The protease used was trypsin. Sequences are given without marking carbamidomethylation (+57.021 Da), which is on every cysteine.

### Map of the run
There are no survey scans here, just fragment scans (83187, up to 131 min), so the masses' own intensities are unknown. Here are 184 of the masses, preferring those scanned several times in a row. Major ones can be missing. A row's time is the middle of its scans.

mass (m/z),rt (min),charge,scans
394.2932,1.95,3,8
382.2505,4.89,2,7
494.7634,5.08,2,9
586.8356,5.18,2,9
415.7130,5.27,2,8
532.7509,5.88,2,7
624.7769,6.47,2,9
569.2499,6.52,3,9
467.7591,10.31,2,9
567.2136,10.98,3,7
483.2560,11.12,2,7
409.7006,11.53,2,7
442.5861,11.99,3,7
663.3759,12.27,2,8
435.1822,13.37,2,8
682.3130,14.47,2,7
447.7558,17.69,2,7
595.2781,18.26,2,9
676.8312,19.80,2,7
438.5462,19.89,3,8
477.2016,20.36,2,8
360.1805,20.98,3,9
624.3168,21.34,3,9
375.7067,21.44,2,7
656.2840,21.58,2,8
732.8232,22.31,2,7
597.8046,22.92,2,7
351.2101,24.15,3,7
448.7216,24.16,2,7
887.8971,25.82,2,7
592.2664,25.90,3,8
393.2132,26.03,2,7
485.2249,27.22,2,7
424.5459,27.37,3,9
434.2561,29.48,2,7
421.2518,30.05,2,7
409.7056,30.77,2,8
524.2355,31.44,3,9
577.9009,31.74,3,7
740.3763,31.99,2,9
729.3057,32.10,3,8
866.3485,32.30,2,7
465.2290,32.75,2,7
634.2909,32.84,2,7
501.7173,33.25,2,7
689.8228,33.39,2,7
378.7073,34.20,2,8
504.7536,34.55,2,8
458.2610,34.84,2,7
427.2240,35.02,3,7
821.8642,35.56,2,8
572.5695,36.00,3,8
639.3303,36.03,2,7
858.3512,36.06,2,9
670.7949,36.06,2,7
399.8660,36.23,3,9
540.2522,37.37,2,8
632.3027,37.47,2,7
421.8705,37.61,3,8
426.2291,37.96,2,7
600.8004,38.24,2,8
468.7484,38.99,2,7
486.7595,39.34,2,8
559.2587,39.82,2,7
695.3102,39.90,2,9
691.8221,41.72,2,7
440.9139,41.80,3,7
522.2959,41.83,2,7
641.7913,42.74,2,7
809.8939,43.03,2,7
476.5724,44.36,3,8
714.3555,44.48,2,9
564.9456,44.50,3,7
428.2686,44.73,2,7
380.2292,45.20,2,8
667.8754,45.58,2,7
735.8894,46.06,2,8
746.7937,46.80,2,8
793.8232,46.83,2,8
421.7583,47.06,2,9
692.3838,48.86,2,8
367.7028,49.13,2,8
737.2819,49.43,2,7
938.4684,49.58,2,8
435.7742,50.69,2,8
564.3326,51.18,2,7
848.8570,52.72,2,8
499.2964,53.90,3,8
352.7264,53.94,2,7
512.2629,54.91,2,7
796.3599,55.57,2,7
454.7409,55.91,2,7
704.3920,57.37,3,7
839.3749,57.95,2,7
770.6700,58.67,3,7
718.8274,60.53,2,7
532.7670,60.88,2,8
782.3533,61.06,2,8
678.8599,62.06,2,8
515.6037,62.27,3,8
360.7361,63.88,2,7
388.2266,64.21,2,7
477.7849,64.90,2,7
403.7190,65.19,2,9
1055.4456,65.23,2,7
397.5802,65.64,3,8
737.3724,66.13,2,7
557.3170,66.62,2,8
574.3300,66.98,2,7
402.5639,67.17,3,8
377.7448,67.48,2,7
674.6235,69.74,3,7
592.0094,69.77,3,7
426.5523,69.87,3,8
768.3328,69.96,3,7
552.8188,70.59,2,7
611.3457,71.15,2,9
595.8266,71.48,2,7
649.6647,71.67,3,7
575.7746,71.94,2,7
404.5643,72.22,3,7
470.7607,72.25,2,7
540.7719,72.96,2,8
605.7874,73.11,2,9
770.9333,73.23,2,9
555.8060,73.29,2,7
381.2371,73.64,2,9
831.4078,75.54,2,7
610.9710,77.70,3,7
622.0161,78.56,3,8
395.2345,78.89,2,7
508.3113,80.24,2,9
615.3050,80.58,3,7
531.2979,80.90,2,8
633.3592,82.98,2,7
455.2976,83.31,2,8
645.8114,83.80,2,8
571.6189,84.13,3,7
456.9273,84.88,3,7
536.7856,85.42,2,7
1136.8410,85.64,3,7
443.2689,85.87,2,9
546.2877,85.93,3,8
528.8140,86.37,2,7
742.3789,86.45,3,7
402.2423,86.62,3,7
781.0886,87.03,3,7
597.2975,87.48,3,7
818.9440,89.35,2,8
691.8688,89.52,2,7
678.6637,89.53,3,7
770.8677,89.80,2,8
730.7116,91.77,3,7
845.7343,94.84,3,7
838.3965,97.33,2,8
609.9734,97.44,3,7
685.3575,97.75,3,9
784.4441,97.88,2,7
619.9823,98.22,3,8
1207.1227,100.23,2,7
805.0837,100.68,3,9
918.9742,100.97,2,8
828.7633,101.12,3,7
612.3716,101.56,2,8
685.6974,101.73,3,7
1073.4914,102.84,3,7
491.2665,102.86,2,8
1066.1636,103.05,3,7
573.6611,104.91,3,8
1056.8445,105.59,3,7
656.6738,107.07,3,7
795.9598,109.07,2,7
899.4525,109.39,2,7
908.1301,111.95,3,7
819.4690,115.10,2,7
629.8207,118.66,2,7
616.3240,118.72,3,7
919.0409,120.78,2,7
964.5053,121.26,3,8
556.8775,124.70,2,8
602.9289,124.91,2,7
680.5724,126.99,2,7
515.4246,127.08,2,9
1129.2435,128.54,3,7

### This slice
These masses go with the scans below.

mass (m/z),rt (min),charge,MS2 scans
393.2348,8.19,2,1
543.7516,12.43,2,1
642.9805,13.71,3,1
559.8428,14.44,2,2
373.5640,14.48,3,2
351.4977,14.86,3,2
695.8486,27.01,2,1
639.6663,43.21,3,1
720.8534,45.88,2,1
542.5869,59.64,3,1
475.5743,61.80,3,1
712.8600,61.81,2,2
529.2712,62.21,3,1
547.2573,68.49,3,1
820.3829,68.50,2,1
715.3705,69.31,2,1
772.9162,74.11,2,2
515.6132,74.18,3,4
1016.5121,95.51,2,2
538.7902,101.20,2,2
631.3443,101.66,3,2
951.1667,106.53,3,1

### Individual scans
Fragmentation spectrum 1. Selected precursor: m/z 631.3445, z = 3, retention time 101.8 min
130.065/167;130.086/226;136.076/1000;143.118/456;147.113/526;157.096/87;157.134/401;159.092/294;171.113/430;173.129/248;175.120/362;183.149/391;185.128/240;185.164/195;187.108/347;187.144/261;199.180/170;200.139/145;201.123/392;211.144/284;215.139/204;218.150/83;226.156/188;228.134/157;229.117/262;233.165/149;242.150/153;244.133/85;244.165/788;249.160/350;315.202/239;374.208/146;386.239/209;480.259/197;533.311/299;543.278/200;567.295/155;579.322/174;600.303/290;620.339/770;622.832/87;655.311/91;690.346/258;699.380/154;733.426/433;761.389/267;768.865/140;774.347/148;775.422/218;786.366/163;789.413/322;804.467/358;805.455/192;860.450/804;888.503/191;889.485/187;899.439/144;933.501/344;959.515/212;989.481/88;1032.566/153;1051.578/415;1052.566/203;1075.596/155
Rank 1: VAEDKFVAVEALSFAAPK (prob. 99%)
Assigned peaks:
130.065/167 <?>;130.086/226 <y(1)-17>;136.076/1000 <?>;143.118/456 <a(2)>;147.113/526 <y(1)>;157.096/87 <?>;157.134/401 <int(AL-28)>;159.092/294 <?>;171.113/430 <b(2)>;173.129/248 <int(LS-28)>;175.120/362 <?>;183.149/391 <?>;185.128/240 <int(AL)>;185.164/195 <?>;187.108/347 <?>;187.144/261 <?>;199.180/170 <?>;200.139/145 <?>;201.123/392 <int(LS)>;211.144/284 <?>;215.139/204 <?>;218.150/83 <?>;226.156/188 <y(2)-18>;228.134/157 <?>;229.117/262 <int(VE)>;233.165/149 <?>;242.150/153 <?>;244.133/85 <?>;244.165/788 <y(2)>;249.160/350 <?>;315.202/239 <y(3)>;374.208/146 <?>;386.239/209 <y(4)>;480.259/197 <b(9)^2>;533.311/299 <y(5)>;543.278/200 <b(5)>;567.295/155 <?>;579.322/174 <?>;600.303/290 <?>;620.339/770 <y(6)>;622.832/87 <?>;655.311/91 <?>;690.346/258 <b(6)>;699.380/154 <?>;733.426/433 <y(7)>;761.389/267 <?>;768.865/140 <?>;774.347/148 <?>;775.422/218 <?>;786.366/163 <?>;789.413/322 <b(7)>;804.467/358 <y(8)>;805.455/192 <?>;860.450/804 <b(8)>;888.503/191 <?>;889.485/187 <?>;899.439/144 <?>;933.501/344 <y(9)>;959.515/212 <b(9)>;989.481/88 <?>;1032.566/153 <y(10)>;1051.578/415 <?>;1052.566/203 <?>;1075.596/155 <?>

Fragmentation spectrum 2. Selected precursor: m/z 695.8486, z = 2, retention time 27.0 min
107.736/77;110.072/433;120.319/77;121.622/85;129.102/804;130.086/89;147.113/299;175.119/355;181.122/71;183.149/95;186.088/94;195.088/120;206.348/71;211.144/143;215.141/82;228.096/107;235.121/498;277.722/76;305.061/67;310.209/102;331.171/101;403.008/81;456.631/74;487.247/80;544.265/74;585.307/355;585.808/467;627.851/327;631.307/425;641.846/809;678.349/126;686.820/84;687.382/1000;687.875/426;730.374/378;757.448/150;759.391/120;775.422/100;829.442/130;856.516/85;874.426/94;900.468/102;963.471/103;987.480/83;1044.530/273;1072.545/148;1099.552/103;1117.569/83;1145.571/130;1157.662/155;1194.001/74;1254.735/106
Rank 1: SSATGSAVVSGGPADK (prob. 90%)
Assigned peaks:
107.736/77 <?>;110.072/433 <?>;120.319/77 <?>;121.622/85 <?>;129.102/804 <y(1)-18>;130.086/89 <y(1)-17>;147.113/299 <y(1)>;175.119/355 <?>;181.122/71 <?>;183.149/95 <?>;186.088/94 <?>;195.088/120 <?>;206.348/71 <?>;211.144/143 <?>;215.141/82 <?>;228.096/107 <b(3)-18>;235.121/498 <?>;277.722/76 <?>;305.061/67 <?>;310.209/102 <?>;331.171/101 <?>;403.008/81 <?>;456.631/74 <?>;487.247/80 <y(5)>;544.265/74 <y(6)>;585.307/355 <?>;585.808/467 <?>;627.851/327 <?>;631.307/425 <y(7)>;641.846/809 <?>;678.349/126 <?>;686.820/84 <?>;687.382/1000 <?>;687.875/426 <?>;730.374/378 <y(8)>;757.448/150 <?>;759.391/120 <?>;775.422/100 <?>;829.442/130 <y(9)>;856.516/85 <?>;874.426/94 <?>;900.468/102 <y(10)>;963.471/103 <?>;987.480/83 <?>;1044.530/273 <y(12)>;1072.545/148 <?>;1099.552/103 <?>;1117.569/83 <?>;1145.571/130 <y(13)>;1157.662/155 <?>;1194.001/74 <?>;1254.735/106 <?>

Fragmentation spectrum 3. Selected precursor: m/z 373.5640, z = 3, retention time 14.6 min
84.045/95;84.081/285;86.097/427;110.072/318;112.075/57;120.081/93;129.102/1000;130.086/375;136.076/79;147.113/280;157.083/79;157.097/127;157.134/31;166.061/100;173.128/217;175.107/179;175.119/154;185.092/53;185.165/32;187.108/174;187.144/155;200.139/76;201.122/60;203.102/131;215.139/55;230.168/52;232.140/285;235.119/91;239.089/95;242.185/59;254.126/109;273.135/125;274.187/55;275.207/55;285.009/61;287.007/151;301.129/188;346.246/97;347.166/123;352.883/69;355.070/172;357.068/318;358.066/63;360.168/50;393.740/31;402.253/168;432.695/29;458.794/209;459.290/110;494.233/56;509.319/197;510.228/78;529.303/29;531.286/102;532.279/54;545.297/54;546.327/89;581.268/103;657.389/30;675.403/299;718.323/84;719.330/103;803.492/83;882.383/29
Rank 1: TTLKSELAKK (prob. 99%)
Assigned peaks:
84.045/95 <immonium E-18>;84.081/285 <immonium K-17>;86.097/427 <immonium L/I>;110.072/318 <?>;112.075/57 <?>;120.081/93 <?>;129.102/1000 <y(1)-18>;130.086/375 <y(1)-17>;136.076/79 <?>;147.113/280 <y(1)>;157.083/79 <?>;157.097/127 <?>;157.134/31 <?>;166.061/100 <?>;173.128/217 <?>;175.107/179 <a(2)>;175.119/154 <?>;185.092/53 <b(2)-18>;185.165/32 <?>;187.108/174 <?>;187.144/155 <?>;200.139/76 <?>;201.122/60 <?>;203.102/131 <b(2)>;215.139/55 <?>;230.168/52 <y(4)^2>;232.140/285 <?>;235.119/91 <?>;239.089/95 <?>;242.185/59 <?>;254.126/109 <?>;273.135/125 <?>;274.187/55 <?>;275.207/55 <y(2)>;285.009/61 <?>;287.007/151 <?>;301.129/188 <?>;346.246/97 <y(3)>;347.166/123 <?>;352.883/69 <?>;355.070/172 <?>;357.068/318 <?>;358.066/63 <?>;360.168/50 <?>;393.740/31 <y(7)-17^2>;402.253/168 <y(7)^2>;432.695/29 <?>;458.794/209 <y(8)^2>;459.290/110 <?>;494.233/56 <?>;509.319/197 <y(9)^2>;510.228/78 <?>;529.303/29 <?>;531.286/102 <?>;532.279/54 <?>;545.297/54 <?>;546.327/89 <?>;581.268/103 <?>;657.389/30 <y(6)-18>;675.403/299 <y(6)>;718.323/84 <?>;719.330/103 <?>;803.492/83 <y(7)>;882.383/29 <?>

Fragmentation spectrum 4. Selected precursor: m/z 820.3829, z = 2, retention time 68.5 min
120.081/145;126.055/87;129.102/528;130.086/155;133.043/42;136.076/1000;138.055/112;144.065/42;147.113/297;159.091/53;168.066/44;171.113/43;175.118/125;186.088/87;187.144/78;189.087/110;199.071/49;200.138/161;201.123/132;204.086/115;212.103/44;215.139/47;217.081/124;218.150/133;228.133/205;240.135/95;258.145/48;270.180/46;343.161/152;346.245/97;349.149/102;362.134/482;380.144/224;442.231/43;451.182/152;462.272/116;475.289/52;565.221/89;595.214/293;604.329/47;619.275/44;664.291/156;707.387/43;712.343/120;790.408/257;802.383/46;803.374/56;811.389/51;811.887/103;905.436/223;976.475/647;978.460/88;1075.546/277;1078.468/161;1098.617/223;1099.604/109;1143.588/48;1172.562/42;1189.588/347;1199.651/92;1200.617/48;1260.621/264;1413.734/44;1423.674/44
Rank 1: no reliable match

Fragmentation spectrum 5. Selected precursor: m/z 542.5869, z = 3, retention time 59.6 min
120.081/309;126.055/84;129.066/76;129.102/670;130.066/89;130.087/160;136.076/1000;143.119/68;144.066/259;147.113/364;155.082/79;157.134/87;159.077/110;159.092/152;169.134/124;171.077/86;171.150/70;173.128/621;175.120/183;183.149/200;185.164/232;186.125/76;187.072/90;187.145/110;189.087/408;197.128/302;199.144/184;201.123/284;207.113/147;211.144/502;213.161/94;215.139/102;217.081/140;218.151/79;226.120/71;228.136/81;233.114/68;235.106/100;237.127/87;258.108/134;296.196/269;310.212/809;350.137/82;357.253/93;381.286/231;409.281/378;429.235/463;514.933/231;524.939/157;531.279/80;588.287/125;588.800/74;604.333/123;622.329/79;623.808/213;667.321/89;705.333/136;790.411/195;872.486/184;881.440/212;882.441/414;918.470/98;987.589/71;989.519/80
Rank 1: DTYADAAQWEEKAK (prob. 99%)
Assigned peaks:
120.081/309 <?>;126.055/84 <?>;129.066/76 <?>;129.102/670 <y(1)-18>;130.066/89 <?>;130.087/160 <y(1)-17>;136.076/1000 <immonium Y>;143.119/68 <?>;144.066/259 <?>;147.113/364 <y(1)>;155.082/79 <?>;157.134/87 <?>;159.077/110 <?>;159.092/152 <immonium W>;169.134/124 <?>;171.077/86 <?>;171.150/70 <?>;173.128/621 <?>;175.120/183 <?>;183.149/200 <?>;185.164/232 <?>;186.125/76 <?>;187.072/90 <?>;187.145/110 <?>;189.087/408 <a(2)>;197.128/302 <?>;199.144/184 <?>;201.123/284 <y(2)-17>;207.113/147 <?>;211.144/502 <?>;213.161/94 <?>;215.139/102 <?>;217.081/140 <b(2)>;218.151/79 <y(2)>;226.120/71 <?>;228.136/81 <?>;233.114/68 <?>;235.106/100 <?>;237.127/87 <?>;258.108/134 <int(ADA)>;296.196/269 <?>;310.212/809 <?>;350.137/82 <int(YAD)>;357.253/93 <?>;381.286/231 <?>;409.281/378 <?>;429.235/463 <?>;514.933/231 <?>;524.939/157 <?>;531.279/80 <?>;588.287/125 <y(10)^2>;588.800/74 <?>;604.333/123 <y(5)>;622.329/79 <?>;623.808/213 <y(11)^2>;667.321/89 <?>;705.333/136 <y(12)^2>;790.411/195 <y(6)>;872.486/184 <?>;881.440/212 <?>;882.441/414 <?>;918.470/98 <y(7)>;987.589/71 <?>;989.519/80 <y(8)>

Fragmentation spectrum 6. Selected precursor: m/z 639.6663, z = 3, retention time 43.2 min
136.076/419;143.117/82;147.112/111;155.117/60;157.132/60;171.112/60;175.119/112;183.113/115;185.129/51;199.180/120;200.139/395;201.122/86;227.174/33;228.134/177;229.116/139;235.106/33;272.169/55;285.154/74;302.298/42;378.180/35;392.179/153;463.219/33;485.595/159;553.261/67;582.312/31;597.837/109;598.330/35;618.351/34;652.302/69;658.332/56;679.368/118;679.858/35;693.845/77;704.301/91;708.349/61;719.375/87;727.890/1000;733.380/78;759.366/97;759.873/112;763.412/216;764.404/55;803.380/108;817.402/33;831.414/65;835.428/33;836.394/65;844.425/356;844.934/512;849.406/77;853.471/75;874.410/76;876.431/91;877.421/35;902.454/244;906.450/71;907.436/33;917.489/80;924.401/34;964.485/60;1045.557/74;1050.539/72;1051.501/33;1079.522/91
Rank 1: NIGIMAHVDAGKTTTTER via the M+2 peak (prob. 90%)
Assigned peaks:
136.076/419 <?>;143.117/82 <?>;147.112/111 <?>;155.117/60 <?>;157.132/60 <?>;171.112/60 <?>;175.119/112 <y(1)>;183.113/115 <?>;185.129/51 <?>;199.180/120 <?>;200.139/395 <a(2)>;201.122/86 <?>;227.174/33 <?>;228.134/177 <b(2)>;229.116/139 <?>;235.106/33 <?>;272.169/55 <?>;285.154/74 <b(3)>;302.298/42 <?>;378.180/35 <?>;392.179/153 <?>;463.219/33 <?>;485.595/159 <?>;553.261/67 <?>;582.312/31 <b(6)-18>;597.837/109 <?>;598.330/35 <?>;618.351/34 <?>;652.302/69 <?>;658.332/56 <y(12)^2>;679.368/118 <?>;679.858/35 <?>;693.845/77 <y(13)^2>;704.301/91 <?>;708.349/61 <y(6)>;719.375/87 <b(7)-18>;727.890/1000 <?>;733.380/78 <?>;759.366/97 <y(14)^2>;759.873/112 <y(14)^2 M+1>;763.412/216 <?>;764.404/55 <?>;803.380/108 <?>;817.402/33 <?>;831.414/65 <?>;835.428/33 <y(16)-18^2>;836.394/65 <?>;844.425/356 <y(16)^2>;844.934/512 <y(16)^2 M+1>;849.406/77 <?>;853.471/75 <?>;874.410/76 <?>;876.431/91 <y(8)-17>;877.421/35 <?>;902.454/244 <?>;906.450/71 <?>;907.436/33 <?>;917.489/80 <?>;924.401/34 <?>;964.485/60 <y(9)>;1045.557/74 <?>;1050.539/72 <?>;1051.501/33 <?>;1079.522/91 <b(11)>

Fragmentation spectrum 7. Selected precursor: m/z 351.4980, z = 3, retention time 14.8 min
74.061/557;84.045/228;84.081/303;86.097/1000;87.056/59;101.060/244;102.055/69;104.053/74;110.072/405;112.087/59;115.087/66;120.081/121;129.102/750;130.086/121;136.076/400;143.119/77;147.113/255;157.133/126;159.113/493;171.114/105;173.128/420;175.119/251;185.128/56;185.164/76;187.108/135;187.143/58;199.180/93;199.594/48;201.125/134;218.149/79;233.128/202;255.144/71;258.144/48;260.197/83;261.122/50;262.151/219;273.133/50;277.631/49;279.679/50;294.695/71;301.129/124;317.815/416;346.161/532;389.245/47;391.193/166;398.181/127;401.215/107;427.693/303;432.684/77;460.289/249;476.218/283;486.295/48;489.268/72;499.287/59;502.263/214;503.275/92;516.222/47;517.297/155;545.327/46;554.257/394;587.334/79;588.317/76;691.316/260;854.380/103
Rank 1: TPYHYESR (prob. 99%)
Assigned peaks:
74.061/557 <a(1)>;84.045/228 <immonium E-18>;84.081/303 <?>;86.097/1000 <?>;87.056/59 <?>;101.060/244 <?>;102.055/69 <immonium E>;104.053/74 <?>;110.072/405 <immonium H>;112.087/59 <immonium R-17>;115.087/66 <?>;120.081/121 <?>;129.102/750 <?>;130.086/121 <?>;136.076/400 <immonium Y>;143.119/77 <?>;147.113/255 <?>;157.133/126 <?>;159.113/493 <?>;171.114/105 <a(2)>;173.128/420 <?>;175.119/251 <y(1)>;185.128/56 <?>;185.164/76 <?>;187.108/135 <?>;187.143/58 <?>;199.180/93 <?>;199.594/48 <?>;201.125/134 <?>;218.149/79 <?>;233.128/202 <?>;255.144/71 <?>;258.144/48 <?>;260.197/83 <?>;261.122/50 <?>;262.151/219 <y(2)>;273.133/50 <?>;277.631/49 <y(4)^2>;279.679/50 <?>;294.695/71 <?>;301.129/124 <?>;317.815/416 <y(7)^3>;346.161/532 <y(5)^2>;389.245/47 <?>;391.193/166 <y(3)>;398.181/127 <int(PYH)>;401.215/107 <?>;427.693/303 <y(6)^2>;432.684/77 <?>;460.289/249 <?>;476.218/283 <y(7)^2>;486.295/48 <?>;489.268/72 <?>;499.287/59 <?>;502.263/214 <?>;503.275/92 <?>;516.222/47 <?>;517.297/155 <?>;545.327/46 <?>;554.257/394 <y(4)>;587.334/79 <?>;588.317/76 <?>;691.316/260 <y(5)>;854.380/103 <y(6)>

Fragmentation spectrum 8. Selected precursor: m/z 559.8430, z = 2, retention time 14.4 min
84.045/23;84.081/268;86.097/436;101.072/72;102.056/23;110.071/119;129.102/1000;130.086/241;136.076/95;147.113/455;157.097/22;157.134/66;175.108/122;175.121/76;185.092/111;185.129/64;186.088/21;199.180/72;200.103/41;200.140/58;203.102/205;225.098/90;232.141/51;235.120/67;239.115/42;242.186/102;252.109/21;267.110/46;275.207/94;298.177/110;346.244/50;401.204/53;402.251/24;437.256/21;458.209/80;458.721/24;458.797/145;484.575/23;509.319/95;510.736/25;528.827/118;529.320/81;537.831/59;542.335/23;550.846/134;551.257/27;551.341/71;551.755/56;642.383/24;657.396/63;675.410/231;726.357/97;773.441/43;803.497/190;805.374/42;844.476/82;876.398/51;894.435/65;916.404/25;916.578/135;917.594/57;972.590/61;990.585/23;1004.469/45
The same neutral mass as scan 3, in a different charge state and at about the same time. Shared peaks include that scan's y(1), y(2), y(3), y(6), y(7), y(7)^2, y(8)^2 and y(9)^2.
Rank 1: TTLKSELAKK (prob. 99%)
Assigned peaks:
84.045/23 <immonium E-18>;84.081/268 <immonium K-17>;86.097/436 <immonium L/I>;101.072/72 <?>;102.056/23 <immonium E>;110.071/119 <?>;129.102/1000 <y(1)-18>;130.086/241 <y(1)-17>;136.076/95 <?>;147.113/455 <y(1)>;157.097/22 <?>;157.134/66 <int(LA-28)>;175.108/122 <a(2)>;175.121/76 <?>;185.092/111 <b(2)-18>;185.129/64 <int(LA)>;186.088/21 <?>;199.180/72 <?>;200.103/41 <?>;200.140/58 <int(AK)>;203.102/205 <b(2)>;225.098/90 <?>;232.141/51 <?>;235.120/67 <?>;239.115/42 <?>;242.186/102 <int(LK)>;252.109/21 <?>;267.110/46 <?>;275.207/94 <y(2)>;298.177/110 <b(3)-18>;346.244/50 <y(3)>;401.204/53 <int(SELA)>;402.251/24 <y(7)^2>;437.256/21 <?>;458.209/80 <?>;458.721/24 <?>;458.797/145 <y(8)^2>;484.575/23 <?>;509.319/95 <y(9)^2>;510.736/25 <?>;528.827/118 <?>;529.320/81 <?>;537.831/59 <?>;542.335/23 <?>;550.846/134 <?>;551.257/27 <?>;551.341/71 <?>;551.755/56 <?>;642.383/24 <?>;657.396/63 <y(6)-18>;675.410/231 <y(6)>;726.357/97 <?>;773.441/43 <b(7)>;803.497/190 <y(7)>;805.374/42 <?>;844.476/82 <b(8)>;876.398/51 <?>;894.435/65 <?>;916.404/25 <?>;916.578/135 <y(8)>;917.594/57 <?>;972.590/61 <?>;990.585/23 <?>;1004.469/45 <?>

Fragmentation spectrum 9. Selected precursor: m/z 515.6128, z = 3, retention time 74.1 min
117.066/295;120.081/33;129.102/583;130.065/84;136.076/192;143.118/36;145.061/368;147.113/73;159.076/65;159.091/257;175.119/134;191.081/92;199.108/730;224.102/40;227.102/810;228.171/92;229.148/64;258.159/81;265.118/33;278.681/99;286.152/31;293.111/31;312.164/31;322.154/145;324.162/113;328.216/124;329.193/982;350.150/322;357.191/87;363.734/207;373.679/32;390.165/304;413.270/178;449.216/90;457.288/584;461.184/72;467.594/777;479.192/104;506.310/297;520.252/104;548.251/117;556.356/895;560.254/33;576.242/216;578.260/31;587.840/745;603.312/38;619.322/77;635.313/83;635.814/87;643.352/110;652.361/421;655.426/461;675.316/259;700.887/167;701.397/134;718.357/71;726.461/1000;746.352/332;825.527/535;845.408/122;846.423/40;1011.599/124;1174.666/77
Rank 1: GSPEYWVAVVKPGR (prob. 99%)
Assigned peaks:
117.066/295 <a(2)>;120.081/33 <?>;129.102/583 <?>;130.065/84 <?>;136.076/192 <immonium Y>;143.118/36 <?>;145.061/368 <b(2)>;147.113/73 <?>;159.076/65 <?>;159.091/257 <immonium W>;175.119/134 <y(1)>;191.081/92 <?>;199.108/730 <int(PE-28)>;224.102/40 <b(3)-18>;227.102/810 <int(PE)>;228.171/92 <int(VK)>;229.148/64 <y(4)^2>;258.159/81 <?>;265.118/33 <int(EY-28)>;278.681/99 <y(5)^2>;286.152/31 <?>;293.111/31 <int(EY)>;312.164/31 <y(3)-17>;322.154/145 <int(YW-28)>;324.162/113 <?>;328.216/124 <y(6)^2>;329.193/982 <y(3)>;350.150/322 <int(YW)>;357.191/87 <int(WVA)>;363.734/207 <y(7)^2>;373.679/32 <?>;390.165/304 <int(PEY)>;413.270/178 <y(8)^2>;449.216/90 <int(YWV)>;457.288/584 <y(4)>;461.184/72 <int(EYW-18)>;467.594/777 <y(12)^3>;479.192/104 <int(EYW)>;506.310/297 <y(9)^2>;520.252/104 <int(YWVA)>;548.251/117 <?>;556.356/895 <y(5)>;560.254/33 <?>;576.242/216 <int(PEYW)>;578.260/31 <int(EYWV)>;587.840/745 <y(10)^2>;603.312/38 <?>;619.322/77 <?>;635.313/83 <?>;635.814/87 <?>;643.352/110 <y(11)-18^2>;652.361/421 <y(11)^2>;655.426/461 <y(6)>;675.316/259 <int(PEYWV)>;700.887/167 <y(12)^2>;701.397/134 <?>;718.357/71 <?>;726.461/1000 <y(7)>;746.352/332 <int(PEYWVA)>;825.527/535 <y(8)>;845.408/122 <?>;846.423/40 <?>;1011.599/124 <y(9)>;1174.666/77 <y(10)>

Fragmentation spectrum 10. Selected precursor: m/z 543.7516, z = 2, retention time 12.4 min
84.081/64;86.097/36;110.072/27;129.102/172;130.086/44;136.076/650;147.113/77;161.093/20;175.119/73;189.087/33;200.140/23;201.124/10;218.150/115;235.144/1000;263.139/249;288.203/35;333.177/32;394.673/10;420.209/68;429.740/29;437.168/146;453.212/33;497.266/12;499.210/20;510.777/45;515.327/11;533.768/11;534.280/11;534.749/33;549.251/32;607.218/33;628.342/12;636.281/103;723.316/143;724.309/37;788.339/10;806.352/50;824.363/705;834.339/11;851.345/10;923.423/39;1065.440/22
Rank 1: YVTSSESDAK (prob. 99%)
Assigned peaks:
84.081/64 <immonium K-17>;86.097/36 <?>;110.072/27 <?>;129.102/172 <y(1)-18>;130.086/44 <y(1)-17>;136.076/650 <immonium Y>;147.113/77 <y(1)>;161.093/20 <int(TS-28)>;175.119/73 <?>;189.087/33 <int(TS)>;200.140/23 <y(2)-18>;201.124/10 <y(2)-17>;218.150/115 <y(2)>;235.144/1000 <a(2)>;263.139/249 <b(2)>;288.203/35 <?>;333.177/32 <y(3)>;394.673/10 <?>;420.209/68 <y(4)>;429.740/29 <?>;437.168/146 <?>;453.212/33 <y(9)-18^2>;497.266/12 <?>;499.210/20 <?>;510.777/45 <?>;515.327/11 <?>;533.768/11 <?>;534.280/11 <?>;534.749/33 <parent-18^2>;549.251/32 <y(5)>;607.218/33 <?>;628.342/12 <?>;636.281/103 <y(6)>;723.316/143 <y(7)>;724.309/37 <?>;788.339/10 <?>;806.352/50 <y(8)-18>;824.363/705 <y(8)>;834.339/11 <?>;851.345/10 <b(8)-18>;923.423/39 <y(9)>;1065.440/22 <?>

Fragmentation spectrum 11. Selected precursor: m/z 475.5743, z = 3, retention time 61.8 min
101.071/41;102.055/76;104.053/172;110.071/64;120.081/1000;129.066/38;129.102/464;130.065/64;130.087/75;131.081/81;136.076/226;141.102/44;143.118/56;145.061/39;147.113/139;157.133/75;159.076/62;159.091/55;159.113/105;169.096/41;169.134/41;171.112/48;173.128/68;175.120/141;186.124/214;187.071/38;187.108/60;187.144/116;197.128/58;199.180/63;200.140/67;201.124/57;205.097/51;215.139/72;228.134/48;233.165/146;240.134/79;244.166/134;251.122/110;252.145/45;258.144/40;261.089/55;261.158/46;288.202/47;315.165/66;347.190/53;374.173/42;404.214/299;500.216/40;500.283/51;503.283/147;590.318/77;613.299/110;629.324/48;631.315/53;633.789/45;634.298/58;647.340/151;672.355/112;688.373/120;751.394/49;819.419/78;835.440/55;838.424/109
Rank 1: EKMELFGSVGKAE (prob. 99%)
Assigned peaks:
101.071/41 <?>;102.055/76 <a(1)>;104.053/172 <immonium M>;110.071/64 <?>;120.081/1000 <immonium F>;129.066/38 <?>;129.102/464 <?>;130.065/64 <?>;130.087/75 <?>;131.081/81 <?>;136.076/226 <?>;141.102/44 <?>;143.118/56 <?>;145.061/39 <?>;147.113/139 <?>;157.133/75 <?>;159.076/62 <?>;159.091/55 <?>;159.113/105 <?>;169.096/41 <?>;169.134/41 <?>;171.112/48 <?>;173.128/68 <?>;175.120/141 <?>;186.124/214 <?>;187.071/38 <?>;187.108/60 <?>;187.144/116 <?>;197.128/58 <?>;199.180/63 <?>;200.140/67 <?>;201.124/57 <?>;205.097/51 <?>;215.139/72 <?>;228.134/48 <?>;233.165/146 <?>;240.134/79 <b(2)-18>;244.166/134 <?>;251.122/110 <?>;252.145/45 <y(5)^2>;258.144/40 <b(2)>;261.089/55 <?>;261.158/46 <?>;288.202/47 <?>;315.165/66 <y(7)-18^2>;347.190/53 <y(3)>;374.173/42 <int(MEL)>;404.214/299 <y(4)>;500.216/40 <b(4)-18>;500.283/51 <?>;503.283/147 <y(5)>;590.318/77 <y(6)>;613.299/110 <b(5)-18>;629.324/48 <y(7)-18>;631.315/53 <b(5)>;633.789/45 <?>;634.298/58 <?>;647.340/151 <y(7)>;672.355/112 <?>;688.373/120 <?>;751.394/49 <?>;819.419/78 <?>;835.440/55 <?>;838.424/109 <?>

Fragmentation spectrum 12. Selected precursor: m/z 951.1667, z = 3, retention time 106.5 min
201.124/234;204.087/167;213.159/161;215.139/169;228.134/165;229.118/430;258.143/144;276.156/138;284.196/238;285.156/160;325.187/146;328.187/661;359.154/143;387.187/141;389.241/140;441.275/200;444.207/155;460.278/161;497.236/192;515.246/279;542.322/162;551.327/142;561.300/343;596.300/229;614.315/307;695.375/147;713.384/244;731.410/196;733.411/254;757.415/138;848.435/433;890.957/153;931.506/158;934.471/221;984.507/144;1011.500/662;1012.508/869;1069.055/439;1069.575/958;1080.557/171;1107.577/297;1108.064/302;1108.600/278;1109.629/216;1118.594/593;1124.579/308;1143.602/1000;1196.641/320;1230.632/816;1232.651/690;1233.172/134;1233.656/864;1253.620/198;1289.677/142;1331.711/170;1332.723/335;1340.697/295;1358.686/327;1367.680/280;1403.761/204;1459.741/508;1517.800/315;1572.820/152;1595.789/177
Rank 1: VATDAGVVLGVSGKDINELYDTTAAIEK via the M+2 peak (prob. 99%)
Assigned peaks:
201.124/234 <int(DI-28)>;204.087/167 <?>;213.159/161 <int(VL)>;215.139/169 <?>;228.134/165 <int(IN)>;229.118/430 <int(DI)>;258.143/144 <y(2)-18>;276.156/138 <y(2)>;284.196/238 <?>;285.156/160 <?>;325.187/146 <?>;328.187/661 <?>;359.154/143 <int(ATDA)>;387.187/141 <b(4)>;389.241/140 <y(3)>;441.275/200 <?>;444.207/155 <?>;460.278/161 <y(4)>;497.236/192 <b(6)-18>;515.246/279 <b(6)>;542.322/162 <?>;551.327/142 <?>;561.300/343 <?>;596.300/229 <b(7)-18>;614.315/307 <b(7)>;695.375/147 <b(8)-18>;713.384/244 <b(8)>;731.410/196 <?>;733.411/254 <y(7)>;757.415/138 <?>;848.435/433 <y(8)>;890.957/153 <y(16)^2>;931.506/158 <?>;934.471/221 <y(17)^2>;984.507/144 <?>;1011.500/662 <y(9)>;1012.508/869 <y(19)^2>;1069.055/439 <y(20)^2>;1069.575/958 <?>;1080.557/171 <?>;1107.577/297 <?>;1108.064/302 <?>;1108.600/278 <b(13)-18>;1109.629/216 <?>;1118.594/593 <y(21)^2>;1124.579/308 <y(10)>;1143.602/1000 <?>;1196.641/320 <y(23)^2>;1230.632/816 <?>;1232.651/690 <?>;1233.172/134 <?>;1233.656/864 <?>;1253.620/198 <y(11)>;1289.677/142 <y(25)^2>;1331.711/170 <?>;1332.723/335 <?>;1340.697/295 <?>;1358.686/327 <?>;1367.680/280 <y(12)>;1403.761/204 <?>;1459.741/508 <?>;1517.800/315 <?>;1572.820/152 <?>;1595.789/177 <y(14)>

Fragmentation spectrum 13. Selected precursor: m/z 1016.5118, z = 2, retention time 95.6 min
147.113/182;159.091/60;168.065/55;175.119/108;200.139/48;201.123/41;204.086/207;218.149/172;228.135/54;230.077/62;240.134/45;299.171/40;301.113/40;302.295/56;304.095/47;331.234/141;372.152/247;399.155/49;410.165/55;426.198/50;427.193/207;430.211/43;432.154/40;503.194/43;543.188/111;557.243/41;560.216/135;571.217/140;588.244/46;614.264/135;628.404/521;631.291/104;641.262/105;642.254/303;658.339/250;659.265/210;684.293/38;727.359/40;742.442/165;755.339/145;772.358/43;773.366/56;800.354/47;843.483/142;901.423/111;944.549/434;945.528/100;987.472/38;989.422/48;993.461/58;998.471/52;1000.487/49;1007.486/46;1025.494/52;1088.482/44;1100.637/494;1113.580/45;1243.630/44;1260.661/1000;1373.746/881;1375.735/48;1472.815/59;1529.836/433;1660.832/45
Rank 1: AANDMGVICGVTTNPSLIAK (prob. 99%)
Assigned peaks:
147.113/182 <y(1)>;159.091/60 <?>;168.065/55 <?>;175.119/108 <?>;200.139/48 <y(2)-18>;201.123/41 <y(2)-17>;204.086/207 <?>;218.149/172 <y(2)>;228.135/54 <?>;230.077/62 <int(ND)>;240.134/45 <?>;299.171/40 <?>;301.113/40 <int(AND)>;302.295/56 <?>;304.095/47 <int(DMG)>;331.234/141 <y(3)>;372.152/247 <b(4)>;399.155/49 <?>;410.165/55 <?>;426.198/50 <?>;427.193/207 <?>;430.211/43 <int(GVIC)>;432.154/40 <int(ANDM)>;503.194/43 <b(5)>;543.188/111 <b(6)-17>;557.243/41 <?>;560.216/135 <b(6)>;571.217/140 <?>;588.244/46 <?>;614.264/135 <?>;628.404/521 <y(6)>;631.291/104 <?>;641.262/105 <b(7)-18>;642.254/303 <b(7)-17>;658.339/250 <?>;659.265/210 <?>;684.293/38 <?>;727.359/40 <?>;742.442/165 <y(7)>;755.339/145 <b(8)-17>;772.358/43 <b(8)>;773.366/56 <?>;800.354/47 <?>;843.483/142 <y(8)>;901.423/111 <?>;944.549/434 <y(9)>;945.528/100 <?>;987.472/38 <?>;989.422/48 <b(10)>;993.461/58 <?>;998.471/52 <?>;1000.487/49 <?>;1007.486/46 <?>;1025.494/52 <?>;1088.482/44 <b(11)>;1100.637/494 <y(11)>;1113.580/45 <?>;1243.630/44 <y(12)-17>;1260.661/1000 <y(12)>;1373.746/881 <y(13)>;1375.735/48 <?>;1472.815/59 <y(14)>;1529.836/433 <y(15)>;1660.832/45 <?>

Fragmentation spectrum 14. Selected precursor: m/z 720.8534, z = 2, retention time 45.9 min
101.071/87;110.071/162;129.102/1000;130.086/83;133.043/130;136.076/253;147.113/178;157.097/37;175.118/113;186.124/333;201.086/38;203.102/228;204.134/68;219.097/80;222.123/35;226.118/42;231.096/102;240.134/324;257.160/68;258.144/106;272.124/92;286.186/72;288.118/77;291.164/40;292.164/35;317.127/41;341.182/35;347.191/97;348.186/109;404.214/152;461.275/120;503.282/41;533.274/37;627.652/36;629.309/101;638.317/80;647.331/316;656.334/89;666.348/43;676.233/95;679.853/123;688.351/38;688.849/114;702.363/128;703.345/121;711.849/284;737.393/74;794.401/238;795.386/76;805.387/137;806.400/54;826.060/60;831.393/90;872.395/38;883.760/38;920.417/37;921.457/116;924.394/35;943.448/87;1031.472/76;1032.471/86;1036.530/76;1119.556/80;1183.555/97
Relative to scan 11, the neutral mass is about 15.99 Da heavier. Shared peaks include scan 11's b(2), y(3), y(4), y(5) and y(7).
Rank 1: EKM(ox)ELFGSVGKAE (prob. 99%)
Assigned peaks:
101.071/87 <?>;110.071/162 <?>;129.102/1000 <?>;130.086/83 <?>;133.043/130 <?>;136.076/253 <?>;147.113/178 <?>;157.097/37 <?>;175.118/113 <?>;186.124/333 <?>;201.086/38 <y(2)-18>;203.102/228 <?>;204.134/68 <?>;219.097/80 <y(2)>;222.123/35 <?>;226.118/42 <?>;231.096/102 <?>;240.134/324 <b(2)-18>;257.160/68 <int(GKA)>;258.144/106 <b(2)>;272.124/92 <?>;286.186/72 <?>;288.118/77 <?>;291.164/40 <?>;292.164/35 <?>;317.127/41 <?>;341.182/35 <b(3)-64>;347.191/97 <y(3)>;348.186/109 <?>;404.214/152 <y(4)>;461.275/120 <?>;503.282/41 <y(5)>;533.274/37 <?>;627.652/36 <?>;629.309/101 <?>;638.317/80 <b(12)-18^2>;647.331/316 <y(7)>;656.334/89 <y(12)^2>;666.348/43 <?>;676.233/95 <?>;679.853/123 <?>;688.351/38 <?>;688.849/114 <parent-64^2>;702.363/128 <?>;703.345/121 <?>;711.849/284 <parent-18^2>;737.393/74 <?>;794.401/238 <y(8)>;795.386/76 <?>;805.387/137 <?>;806.400/54 <?>;826.060/60 <?>;831.393/90 <?>;872.395/38 <?>;883.760/38 <?>;920.417/37 <b(8)-18>;921.457/116 <?>;924.394/35 <?>;943.448/87 <?>;1031.472/76 <?>;1032.471/86 <?>;1036.530/76 <y(10)>;1119.556/80 <?>;1183.555/97 <y(11)>

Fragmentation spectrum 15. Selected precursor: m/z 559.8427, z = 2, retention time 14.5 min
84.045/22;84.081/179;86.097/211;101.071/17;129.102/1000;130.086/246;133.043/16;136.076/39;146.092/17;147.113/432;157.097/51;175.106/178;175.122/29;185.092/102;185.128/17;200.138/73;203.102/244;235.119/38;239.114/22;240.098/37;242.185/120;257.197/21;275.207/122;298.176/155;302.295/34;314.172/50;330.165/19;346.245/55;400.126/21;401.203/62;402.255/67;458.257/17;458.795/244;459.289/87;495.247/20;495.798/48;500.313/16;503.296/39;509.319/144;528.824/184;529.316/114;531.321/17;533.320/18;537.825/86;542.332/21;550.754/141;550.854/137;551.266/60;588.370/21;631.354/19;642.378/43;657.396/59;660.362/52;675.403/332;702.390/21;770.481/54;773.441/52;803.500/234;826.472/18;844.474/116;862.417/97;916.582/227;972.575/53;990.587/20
The same precursor as scan 8 and at about the same time. The peaks in common include scan 8's y(2), y(3), y(6), y(7), y(7)^2, y(8), y(8)^2 and y(9)^2.
Rank 1: TTLKSELAKK (prob. 99%)
Assigned peaks:
84.045/22 <immonium E-18>;84.081/179 <immonium K-17>;86.097/211 <immonium L/I>;101.071/17 <?>;129.102/1000 <y(1)-18>;130.086/246 <y(1)-17>;133.043/16 <?>;136.076/39 <?>;146.092/17 <?>;147.113/432 <y(1)>;157.097/51 <?>;175.106/178 <a(2)>;175.122/29 <?>;185.092/102 <b(2)-18>;185.128/17 <int(LA)>;200.138/73 <int(AK)>;203.102/244 <b(2)>;235.119/38 <?>;239.114/22 <?>;240.098/37 <?>;242.185/120 <int(LK)>;257.197/21 <y(2)-18>;275.207/122 <y(2)>;298.176/155 <b(3)-18>;302.295/34 <?>;314.172/50 <int(ELA)>;330.165/19 <int(SEL)>;346.245/55 <y(3)>;400.126/21 <?>;401.203/62 <int(SELA)>;402.255/67 <y(7)^2>;458.257/17 <?>;458.795/244 <y(8)^2>;459.289/87 <?>;495.247/20 <?>;495.798/48 <?>;500.313/16 <y(9)-18^2>;503.296/39 <?>;509.319/144 <y(9)^2>;528.824/184 <?>;529.316/114 <?>;531.321/17 <b(5)>;533.320/18 <?>;537.825/86 <?>;542.332/21 <?>;550.754/141 <?>;550.854/137 <?>;551.266/60 <?>;588.370/21 <y(5)>;631.354/19 <?>;642.378/43 <?>;657.396/59 <y(6)-18>;660.362/52 <b(6)>;675.403/332 <y(6)>;702.390/21 <?>;770.481/54 <?>;773.441/52 <b(7)>;803.500/234 <y(7)>;826.472/18 <b(8)-18>;844.474/116 <b(8)>;862.417/97 <?>;916.582/227 <y(8)>;972.575/53 <b(9)>;990.587/20 <?>

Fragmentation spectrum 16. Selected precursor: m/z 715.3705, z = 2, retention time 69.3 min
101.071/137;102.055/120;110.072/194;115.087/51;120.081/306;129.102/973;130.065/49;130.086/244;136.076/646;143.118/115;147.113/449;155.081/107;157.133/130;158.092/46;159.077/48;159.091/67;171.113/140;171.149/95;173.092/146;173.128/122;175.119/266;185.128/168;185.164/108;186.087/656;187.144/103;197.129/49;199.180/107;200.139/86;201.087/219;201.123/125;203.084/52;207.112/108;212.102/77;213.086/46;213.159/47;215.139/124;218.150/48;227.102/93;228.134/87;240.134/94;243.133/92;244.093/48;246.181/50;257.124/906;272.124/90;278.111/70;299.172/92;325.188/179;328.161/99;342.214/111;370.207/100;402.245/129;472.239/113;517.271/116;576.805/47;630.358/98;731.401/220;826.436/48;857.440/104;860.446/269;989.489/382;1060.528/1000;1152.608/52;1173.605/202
Rank 1: ANAIAEETLDQVR (prob. 99%)
Assigned peaks:
101.071/137 <immonium Q>;102.055/120 <immonium E>;110.072/194 <?>;115.087/51 <?>;120.081/306 <?>;129.102/973 <?>;130.065/49 <?>;130.086/244 <?>;136.076/646 <?>;143.118/115 <?>;147.113/449 <?>;155.081/107 <?>;157.133/130 <?>;158.092/46 <a(2)>;159.077/48 <?>;159.091/67 <?>;171.113/140 <?>;171.149/95 <?>;173.092/146 <?>;173.128/122 <?>;175.119/266 <y(1)>;185.128/168 <?>;185.164/108 <?>;186.087/656 <b(2)>;187.144/103 <?>;197.129/49 <?>;199.180/107 <?>;200.139/86 <?>;201.087/219 <?>;201.123/125 <?>;203.084/52 <?>;207.112/108 <?>;212.102/77 <?>;213.086/46 <?>;213.159/47 <?>;215.139/124 <?>;218.150/48 <?>;227.102/93 <?>;228.134/87 <?>;240.134/94 <?>;243.133/92 <?>;244.093/48 <?>;246.181/50 <?>;257.124/906 <b(3)>;272.124/90 <?>;278.111/70 <?>;299.172/92 <int(NAI)>;325.188/179 <?>;328.161/99 <?>;342.214/111 <a(4)>;370.207/100 <b(4)>;402.245/129 <y(3)>;472.239/113 <?>;517.271/116 <y(4)>;576.805/47 <?>;630.358/98 <y(5)>;731.401/220 <y(6)>;826.436/48 <?>;857.440/104 <?>;860.446/269 <y(7)>;989.489/382 <y(8)>;1060.528/1000 <y(9)>;1152.608/52 <?>;1173.605/202 <y(10)>

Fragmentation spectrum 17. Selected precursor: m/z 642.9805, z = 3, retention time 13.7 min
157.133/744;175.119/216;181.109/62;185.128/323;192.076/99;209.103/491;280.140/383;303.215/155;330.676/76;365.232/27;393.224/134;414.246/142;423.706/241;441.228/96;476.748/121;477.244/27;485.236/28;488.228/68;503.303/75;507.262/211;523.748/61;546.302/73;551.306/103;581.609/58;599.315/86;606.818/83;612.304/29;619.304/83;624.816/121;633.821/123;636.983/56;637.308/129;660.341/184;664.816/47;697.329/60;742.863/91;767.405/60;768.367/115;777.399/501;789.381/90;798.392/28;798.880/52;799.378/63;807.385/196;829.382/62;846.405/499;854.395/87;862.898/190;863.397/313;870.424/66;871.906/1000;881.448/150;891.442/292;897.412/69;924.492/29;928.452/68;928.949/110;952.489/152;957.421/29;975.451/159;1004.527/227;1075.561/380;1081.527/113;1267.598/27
Rank 1: ALEERPANAEGENNEKR (prob. 99%)
Assigned peaks:
157.133/744 <a(2)>;175.119/216 <y(1)>;181.109/62 <?>;185.128/323 <b(2)>;192.076/99 <?>;209.103/491 <?>;280.140/383 <?>;303.215/155 <y(2)>;330.676/76 <y(5)^2>;365.232/27 <?>;393.224/134 <?>;414.246/142 <y(3)-18>;423.706/241 <y(7)^2>;441.228/96 <b(8)^2>;476.748/121 <b(9)^2>;477.244/27 <?>;485.236/28 <?>;488.228/68 <y(8)^2>;503.303/75 <?>;507.262/211 <?>;523.748/61 <y(9)^2>;546.302/73 <y(4)>;551.306/103 <?>;581.609/58 <y(15)^3>;599.315/86 <b(5)>;606.818/83 <?>;612.304/29 <?>;619.304/83 <y(16)^3>;624.816/121 <?>;633.821/123 <?>;636.983/56 <parent-18^3>;637.308/129 <parent-17^3>;660.341/184 <y(5)>;664.816/47 <y(12)^2>;697.329/60 <?>;742.863/91 <y(13)^2>;767.405/60 <b(7)>;768.367/115 <?>;777.399/501 <?>;789.381/90 <y(6)>;798.392/28 <?>;798.880/52 <y(14)-17^2>;799.378/63 <y(14)-17^2 M+1>;807.385/196 <y(14)^2>;829.382/62 <y(7)-17>;846.405/499 <y(7)>;854.395/87 <?>;862.898/190 <y(15)-18^2>;863.397/313 <y(15)-17^2>;870.424/66 <?>;871.906/1000 <y(15)^2>;881.448/150 <b(8)>;891.442/292 <?>;897.412/69 <?>;924.492/29 <a(9)>;928.452/68 <y(16)^2>;928.949/110 <y(16)^2 M+1>;952.489/152 <b(9)>;957.421/29 <?>;975.451/159 <y(8)>;1004.527/227 <?>;1075.561/380 <?>;1081.527/113 <b(10)>;1267.598/27 <b(12)>
Probable second peptide in the scan: AHALNPEHPAAR (2+, m/z 642.33): 209.10 (b(2)), 280.14 (b(3)), 393.22 (b(4)), 551.31 (y(5)), 777.40 (y(7)), 870.42 (b(8)), 891.44 (y(8)), 1004.53 (y(9)), 1075.56 (y(10))

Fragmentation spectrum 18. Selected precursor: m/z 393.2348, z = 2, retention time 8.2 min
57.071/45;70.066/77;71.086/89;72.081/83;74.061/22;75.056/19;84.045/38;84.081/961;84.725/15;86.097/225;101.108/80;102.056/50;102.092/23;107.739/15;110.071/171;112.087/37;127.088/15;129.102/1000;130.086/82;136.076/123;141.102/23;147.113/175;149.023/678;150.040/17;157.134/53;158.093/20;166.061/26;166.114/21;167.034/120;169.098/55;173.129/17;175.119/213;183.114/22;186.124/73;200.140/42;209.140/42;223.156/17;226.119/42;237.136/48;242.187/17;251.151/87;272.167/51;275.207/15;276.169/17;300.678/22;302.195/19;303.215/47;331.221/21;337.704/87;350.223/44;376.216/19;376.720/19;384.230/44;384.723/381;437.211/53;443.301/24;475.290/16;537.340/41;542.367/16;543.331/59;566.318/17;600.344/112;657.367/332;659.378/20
Rank 1: KGGPGITR (prob. 95%)
Assigned peaks:
57.071/45 <?>;70.066/77 <immonium P>;71.086/89 <?>;72.081/83 <?>;74.061/22 <immonium T>;75.056/19 <?>;84.045/38 <?>;84.081/961 <immonium K-17>;84.725/15 <?>;86.097/225 <immonium L/I>;101.108/80 <a(1)>;102.056/50 <?>;102.092/23 <?>;107.739/15 <?>;110.071/171 <?>;112.087/37 <immonium R-17>;127.088/15 <?>;129.102/1000 <?>;130.086/82 <?>;136.076/123 <?>;141.102/23 <?>;147.113/175 <?>;149.023/678 <?>;150.040/17 <?>;157.134/53 <?>;158.093/20 <y(1)-17>;166.061/26 <?>;166.114/21 <?>;167.034/120 <?>;169.098/55 <b(2)-17>;173.129/17 <?>;175.119/213 <y(1)>;183.114/22 <?>;186.124/73 <b(2)>;200.140/42 <?>;209.140/42 <?>;223.156/17 <?>;226.119/42 <b(3)-17>;237.136/48 <?>;242.187/17 <?>;251.151/87 <?>;272.167/51 <y(5)^2>;275.207/15 <?>;276.169/17 <y(2)>;300.678/22 <y(6)^2>;302.195/19 <?>;303.215/47 <?>;331.221/21 <?>;337.704/87 <?>;350.223/44 <?>;376.216/19 <?>;376.720/19 <?>;384.230/44 <parent-18^2>;384.723/381 <parent-17^2>;437.211/53 <?>;443.301/24 <?>;475.290/16 <?>;537.340/41 <?>;542.367/16 <?>;543.331/59 <y(5)>;566.318/17 <?>;600.344/112 <y(6)>;657.367/332 <y(7)>;659.378/20 <?>

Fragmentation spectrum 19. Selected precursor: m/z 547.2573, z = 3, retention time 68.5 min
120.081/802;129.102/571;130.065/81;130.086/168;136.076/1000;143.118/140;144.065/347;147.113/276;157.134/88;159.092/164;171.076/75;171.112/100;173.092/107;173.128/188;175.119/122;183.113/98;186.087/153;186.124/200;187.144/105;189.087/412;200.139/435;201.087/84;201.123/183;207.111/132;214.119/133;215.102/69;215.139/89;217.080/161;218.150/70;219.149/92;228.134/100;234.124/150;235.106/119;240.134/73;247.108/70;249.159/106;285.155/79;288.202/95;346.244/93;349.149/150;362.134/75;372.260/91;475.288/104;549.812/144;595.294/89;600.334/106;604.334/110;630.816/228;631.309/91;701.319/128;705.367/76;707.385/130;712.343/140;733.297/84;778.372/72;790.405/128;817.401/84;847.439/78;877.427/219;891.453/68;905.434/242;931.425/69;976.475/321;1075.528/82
Rank 1: no confident match

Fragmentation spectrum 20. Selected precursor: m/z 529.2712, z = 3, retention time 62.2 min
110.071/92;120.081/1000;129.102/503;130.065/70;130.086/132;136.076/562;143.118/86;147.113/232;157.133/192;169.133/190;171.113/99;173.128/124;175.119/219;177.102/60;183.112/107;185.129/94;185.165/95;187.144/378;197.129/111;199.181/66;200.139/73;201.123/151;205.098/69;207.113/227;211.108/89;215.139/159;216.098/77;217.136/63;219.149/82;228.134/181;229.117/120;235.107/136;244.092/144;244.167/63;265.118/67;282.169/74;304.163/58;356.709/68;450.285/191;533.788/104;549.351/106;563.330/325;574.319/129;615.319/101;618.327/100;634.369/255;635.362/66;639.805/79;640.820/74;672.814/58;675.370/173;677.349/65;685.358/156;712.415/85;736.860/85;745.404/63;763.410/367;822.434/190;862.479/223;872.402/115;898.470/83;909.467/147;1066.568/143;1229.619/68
Rank 1: INEYGFVEAPYRK (prob. 99%)
Assigned peaks:
110.071/92 <?>;120.081/1000 <immonium F>;129.102/503 <y(1)-18>;130.065/70 <?>;130.086/132 <y(1)-17>;136.076/562 <immonium Y>;143.118/86 <?>;147.113/232 <y(1)>;157.133/192 <?>;169.133/190 <?>;171.113/99 <?>;173.128/124 <?>;175.119/219 <?>;177.102/60 <int(GF-28)>;183.112/107 <?>;185.129/94 <?>;185.165/95 <?>;187.144/378 <?>;197.129/111 <?>;199.181/66 <?>;200.139/73 <a(2)>;201.123/151 <int(VE-28)>;205.098/69 <int(GF)>;207.113/227 <?>;211.108/89 <b(2)-17>;215.139/159 <?>;216.098/77 <int(NE-28)>;217.136/63 <?>;219.149/82 <?>;228.134/181 <b(2)>;229.117/120 <int(VE)>;235.107/136 <?>;244.092/144 <int(NE)>;244.167/63 <?>;265.118/67 <?>;282.169/74 <y(4)^2>;304.163/58 <int(GFV)>;356.709/68 <?>;450.285/191 <?>;533.788/104 <y(9)^2>;549.351/106 <?>;563.330/325 <y(4)>;574.319/129 <?>;615.319/101 <y(10)^2>;618.327/100 <?>;634.369/255 <y(5)>;635.362/66 <?>;639.805/79 <?>;640.820/74 <?>;672.814/58 <?>;675.370/173 <?>;677.349/65 <?>;685.358/156 <?>;712.415/85 <?>;736.860/85 <y(12)^2>;745.404/63 <y(6)-18>;763.410/367 <y(6)>;822.434/190 <?>;862.479/223 <y(7)>;872.402/115 <?>;898.470/83 <?>;909.467/147 <?>;1066.568/143 <y(9)>;1229.619/68 <?>

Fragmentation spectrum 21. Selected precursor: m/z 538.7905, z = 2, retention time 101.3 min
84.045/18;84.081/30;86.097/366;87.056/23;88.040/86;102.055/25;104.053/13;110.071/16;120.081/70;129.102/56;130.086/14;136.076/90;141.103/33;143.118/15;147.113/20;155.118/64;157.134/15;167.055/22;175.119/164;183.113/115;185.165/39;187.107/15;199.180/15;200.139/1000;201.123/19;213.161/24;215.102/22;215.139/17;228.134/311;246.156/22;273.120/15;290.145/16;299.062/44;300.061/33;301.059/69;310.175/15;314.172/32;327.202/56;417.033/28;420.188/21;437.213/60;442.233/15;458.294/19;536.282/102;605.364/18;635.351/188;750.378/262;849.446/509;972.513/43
Rank 1: none found

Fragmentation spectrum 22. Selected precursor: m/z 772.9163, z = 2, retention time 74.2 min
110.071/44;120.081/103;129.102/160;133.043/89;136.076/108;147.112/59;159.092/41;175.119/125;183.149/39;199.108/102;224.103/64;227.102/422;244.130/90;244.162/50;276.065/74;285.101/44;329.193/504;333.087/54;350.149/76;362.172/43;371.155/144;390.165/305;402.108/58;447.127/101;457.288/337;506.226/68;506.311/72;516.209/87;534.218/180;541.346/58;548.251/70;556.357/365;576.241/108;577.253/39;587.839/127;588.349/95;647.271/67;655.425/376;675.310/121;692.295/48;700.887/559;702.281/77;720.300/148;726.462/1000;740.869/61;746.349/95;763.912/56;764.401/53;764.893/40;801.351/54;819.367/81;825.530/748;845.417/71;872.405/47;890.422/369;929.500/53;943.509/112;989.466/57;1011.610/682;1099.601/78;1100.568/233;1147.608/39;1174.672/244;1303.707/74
Same neutral mass as scan 9, at another charge and at about the same time. Shared peaks include scan 9's y(6), y(7), y(8), y(9), y(9)^2, y(10), y(10)^2 and y(12)^2.
Rank 1: GSPEYWVAVVKPGR (prob. 99%)
Assigned peaks:
110.071/44 <?>;120.081/103 <?>;129.102/160 <?>;133.043/89 <?>;136.076/108 <immonium Y>;147.112/59 <?>;159.092/41 <immonium W>;175.119/125 <y(1)>;183.149/39 <?>;199.108/102 <int(PE-28)>;224.103/64 <b(3)-18>;227.102/422 <int(PE)>;244.130/90 <?>;244.162/50 <?>;276.065/74 <?>;285.101/44 <?>;329.193/504 <y(3)>;333.087/54 <?>;350.149/76 <int(YW)>;362.172/43 <?>;371.155/144 <b(4)>;390.165/305 <int(PEY)>;402.108/58 <?>;447.127/101 <?>;457.288/337 <y(4)>;506.226/68 <a(5)>;506.311/72 <y(9)^2>;516.209/87 <b(5)-18>;534.218/180 <b(5)>;541.346/58 <?>;548.251/70 <?>;556.357/365 <y(5)>;576.241/108 <int(PEYW)>;577.253/39 <?>;587.839/127 <y(10)^2>;588.349/95 <?>;647.271/67 <?>;655.425/376 <y(6)>;675.310/121 <int(PEYWV)>;692.295/48 <?>;700.887/559 <y(12)^2>;702.281/77 <b(6)-18>;720.300/148 <b(6)>;726.462/1000 <y(7)>;740.869/61 <?>;746.349/95 <int(PEYWVA)>;763.912/56 <parent-18^2>;764.401/53 <parent-17^2>;764.893/40 <?>;801.351/54 <b(7)-18>;819.367/81 <b(7)>;825.530/748 <y(8)>;845.417/71 <?>;872.405/47 <?>;890.422/369 <?>;929.500/53 <?>;943.509/112 <?>;989.466/57 <b(9)>;1011.610/682 <y(9)>;1099.601/78 <?>;1100.568/233 <?>;1147.608/39 <?>;1174.672/244 <y(10)>;1303.707/74 <y(11)>
Probable second peptide in the scan: CDGNPLPSFEGEPK (2+, m/z 773.85): 147.11 (y(1)), 276.07 (b(2)), 333.09 (b(3)), 447.13 (b(4)), 890.42 (y(8)), 1100.57 (y(10))

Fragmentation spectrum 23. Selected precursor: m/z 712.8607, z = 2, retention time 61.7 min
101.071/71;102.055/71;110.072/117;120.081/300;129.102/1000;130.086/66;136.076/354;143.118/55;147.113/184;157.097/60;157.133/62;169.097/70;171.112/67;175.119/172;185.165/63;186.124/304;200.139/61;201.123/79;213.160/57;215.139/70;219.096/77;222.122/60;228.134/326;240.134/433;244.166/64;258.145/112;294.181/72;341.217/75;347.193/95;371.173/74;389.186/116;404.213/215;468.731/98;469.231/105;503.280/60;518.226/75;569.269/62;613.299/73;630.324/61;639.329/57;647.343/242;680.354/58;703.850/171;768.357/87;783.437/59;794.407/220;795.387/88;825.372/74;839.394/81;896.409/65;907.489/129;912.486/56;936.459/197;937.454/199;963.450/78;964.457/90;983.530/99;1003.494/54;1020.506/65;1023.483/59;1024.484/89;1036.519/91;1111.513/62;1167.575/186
Same neutral mass as scan 11, at another charge and at about the same time. Shared peaks include that scan's b(2), y(3), y(4), y(5) and y(7).
Rank 1: EKMELFGSVGKAE (prob. 99%)
Assigned peaks:
101.071/71 <?>;102.055/71 <a(1)>;110.072/117 <?>;120.081/300 <immonium F>;129.102/1000 <?>;130.086/66 <?>;136.076/354 <?>;143.118/55 <?>;147.113/184 <?>;157.097/60 <?>;157.133/62 <?>;169.097/70 <?>;171.112/67 <?>;175.119/172 <?>;185.165/63 <?>;186.124/304 <?>;200.139/61 <?>;201.123/79 <?>;213.160/57 <?>;215.139/70 <?>;219.096/77 <y(2)>;222.122/60 <?>;228.134/326 <?>;240.134/433 <b(2)-18>;244.166/64 <?>;258.145/112 <b(2)>;294.181/72 <?>;341.217/75 <?>;347.193/95 <y(3)>;371.173/74 <b(3)-18>;389.186/116 <b(3)>;404.213/215 <y(4)>;468.731/98 <?>;469.231/105 <?>;503.280/60 <y(5)>;518.226/75 <b(4)>;569.269/62 <?>;613.299/73 <b(5)-18>;630.324/61 <b(12)-18^2>;639.329/57 <b(12)^2>;647.343/242 <y(7)>;680.354/58 <?>;703.850/171 <parent-18^2>;768.357/87 <?>;783.437/59 <?>;794.407/220 <y(8)>;795.387/88 <?>;825.372/74 <?>;839.394/81 <?>;896.409/65 <?>;907.489/129 <y(9)>;912.486/56 <?>;936.459/197 <?>;937.454/199 <?>;963.450/78 <?>;964.457/90 <?>;983.530/99 <?>;1003.494/54 <b(9)-18>;1020.506/65 <?>;1023.483/59 <?>;1024.484/89 <?>;1036.519/91 <y(10)>;1111.513/62 <?>;1167.575/186 <y(11)>

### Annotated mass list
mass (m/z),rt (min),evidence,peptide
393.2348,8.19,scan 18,KGGPGITR
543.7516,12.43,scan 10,YVTSSESDAK
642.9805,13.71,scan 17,ALEERPANAEGENNEKR
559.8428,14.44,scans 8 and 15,TTLKSELAKK
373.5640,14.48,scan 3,TTLKSELAKK
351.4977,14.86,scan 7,TPYHYESR
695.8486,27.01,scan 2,SSATGSAVVSGGPADK
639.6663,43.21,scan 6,NIGIMAHVDAGKTTTTER via the M+2 peak
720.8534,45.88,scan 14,EKM(ox)ELFGSVGKAE
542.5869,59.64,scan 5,DTYADAAQWEEKAK
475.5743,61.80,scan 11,EKMELFGSVGKAE
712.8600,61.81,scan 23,EKMELFGSVGKAE
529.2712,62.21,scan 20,INEYGFVEAPYRK
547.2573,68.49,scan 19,not assigned
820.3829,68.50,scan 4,not assigned
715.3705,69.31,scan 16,ANAIAEETLDQVR
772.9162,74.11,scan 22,GSPEYWVAVVKPGR
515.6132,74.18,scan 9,GSPEYWVAVVKPGR
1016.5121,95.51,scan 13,AANDMGVICGVTTNPSLIAK
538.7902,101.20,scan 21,not assigned
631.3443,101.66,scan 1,VAEDKFVAVEALSFAAPK
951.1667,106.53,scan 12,VATDAGVVLGVSGKDINELYDTTAAIEK via the M+2 peak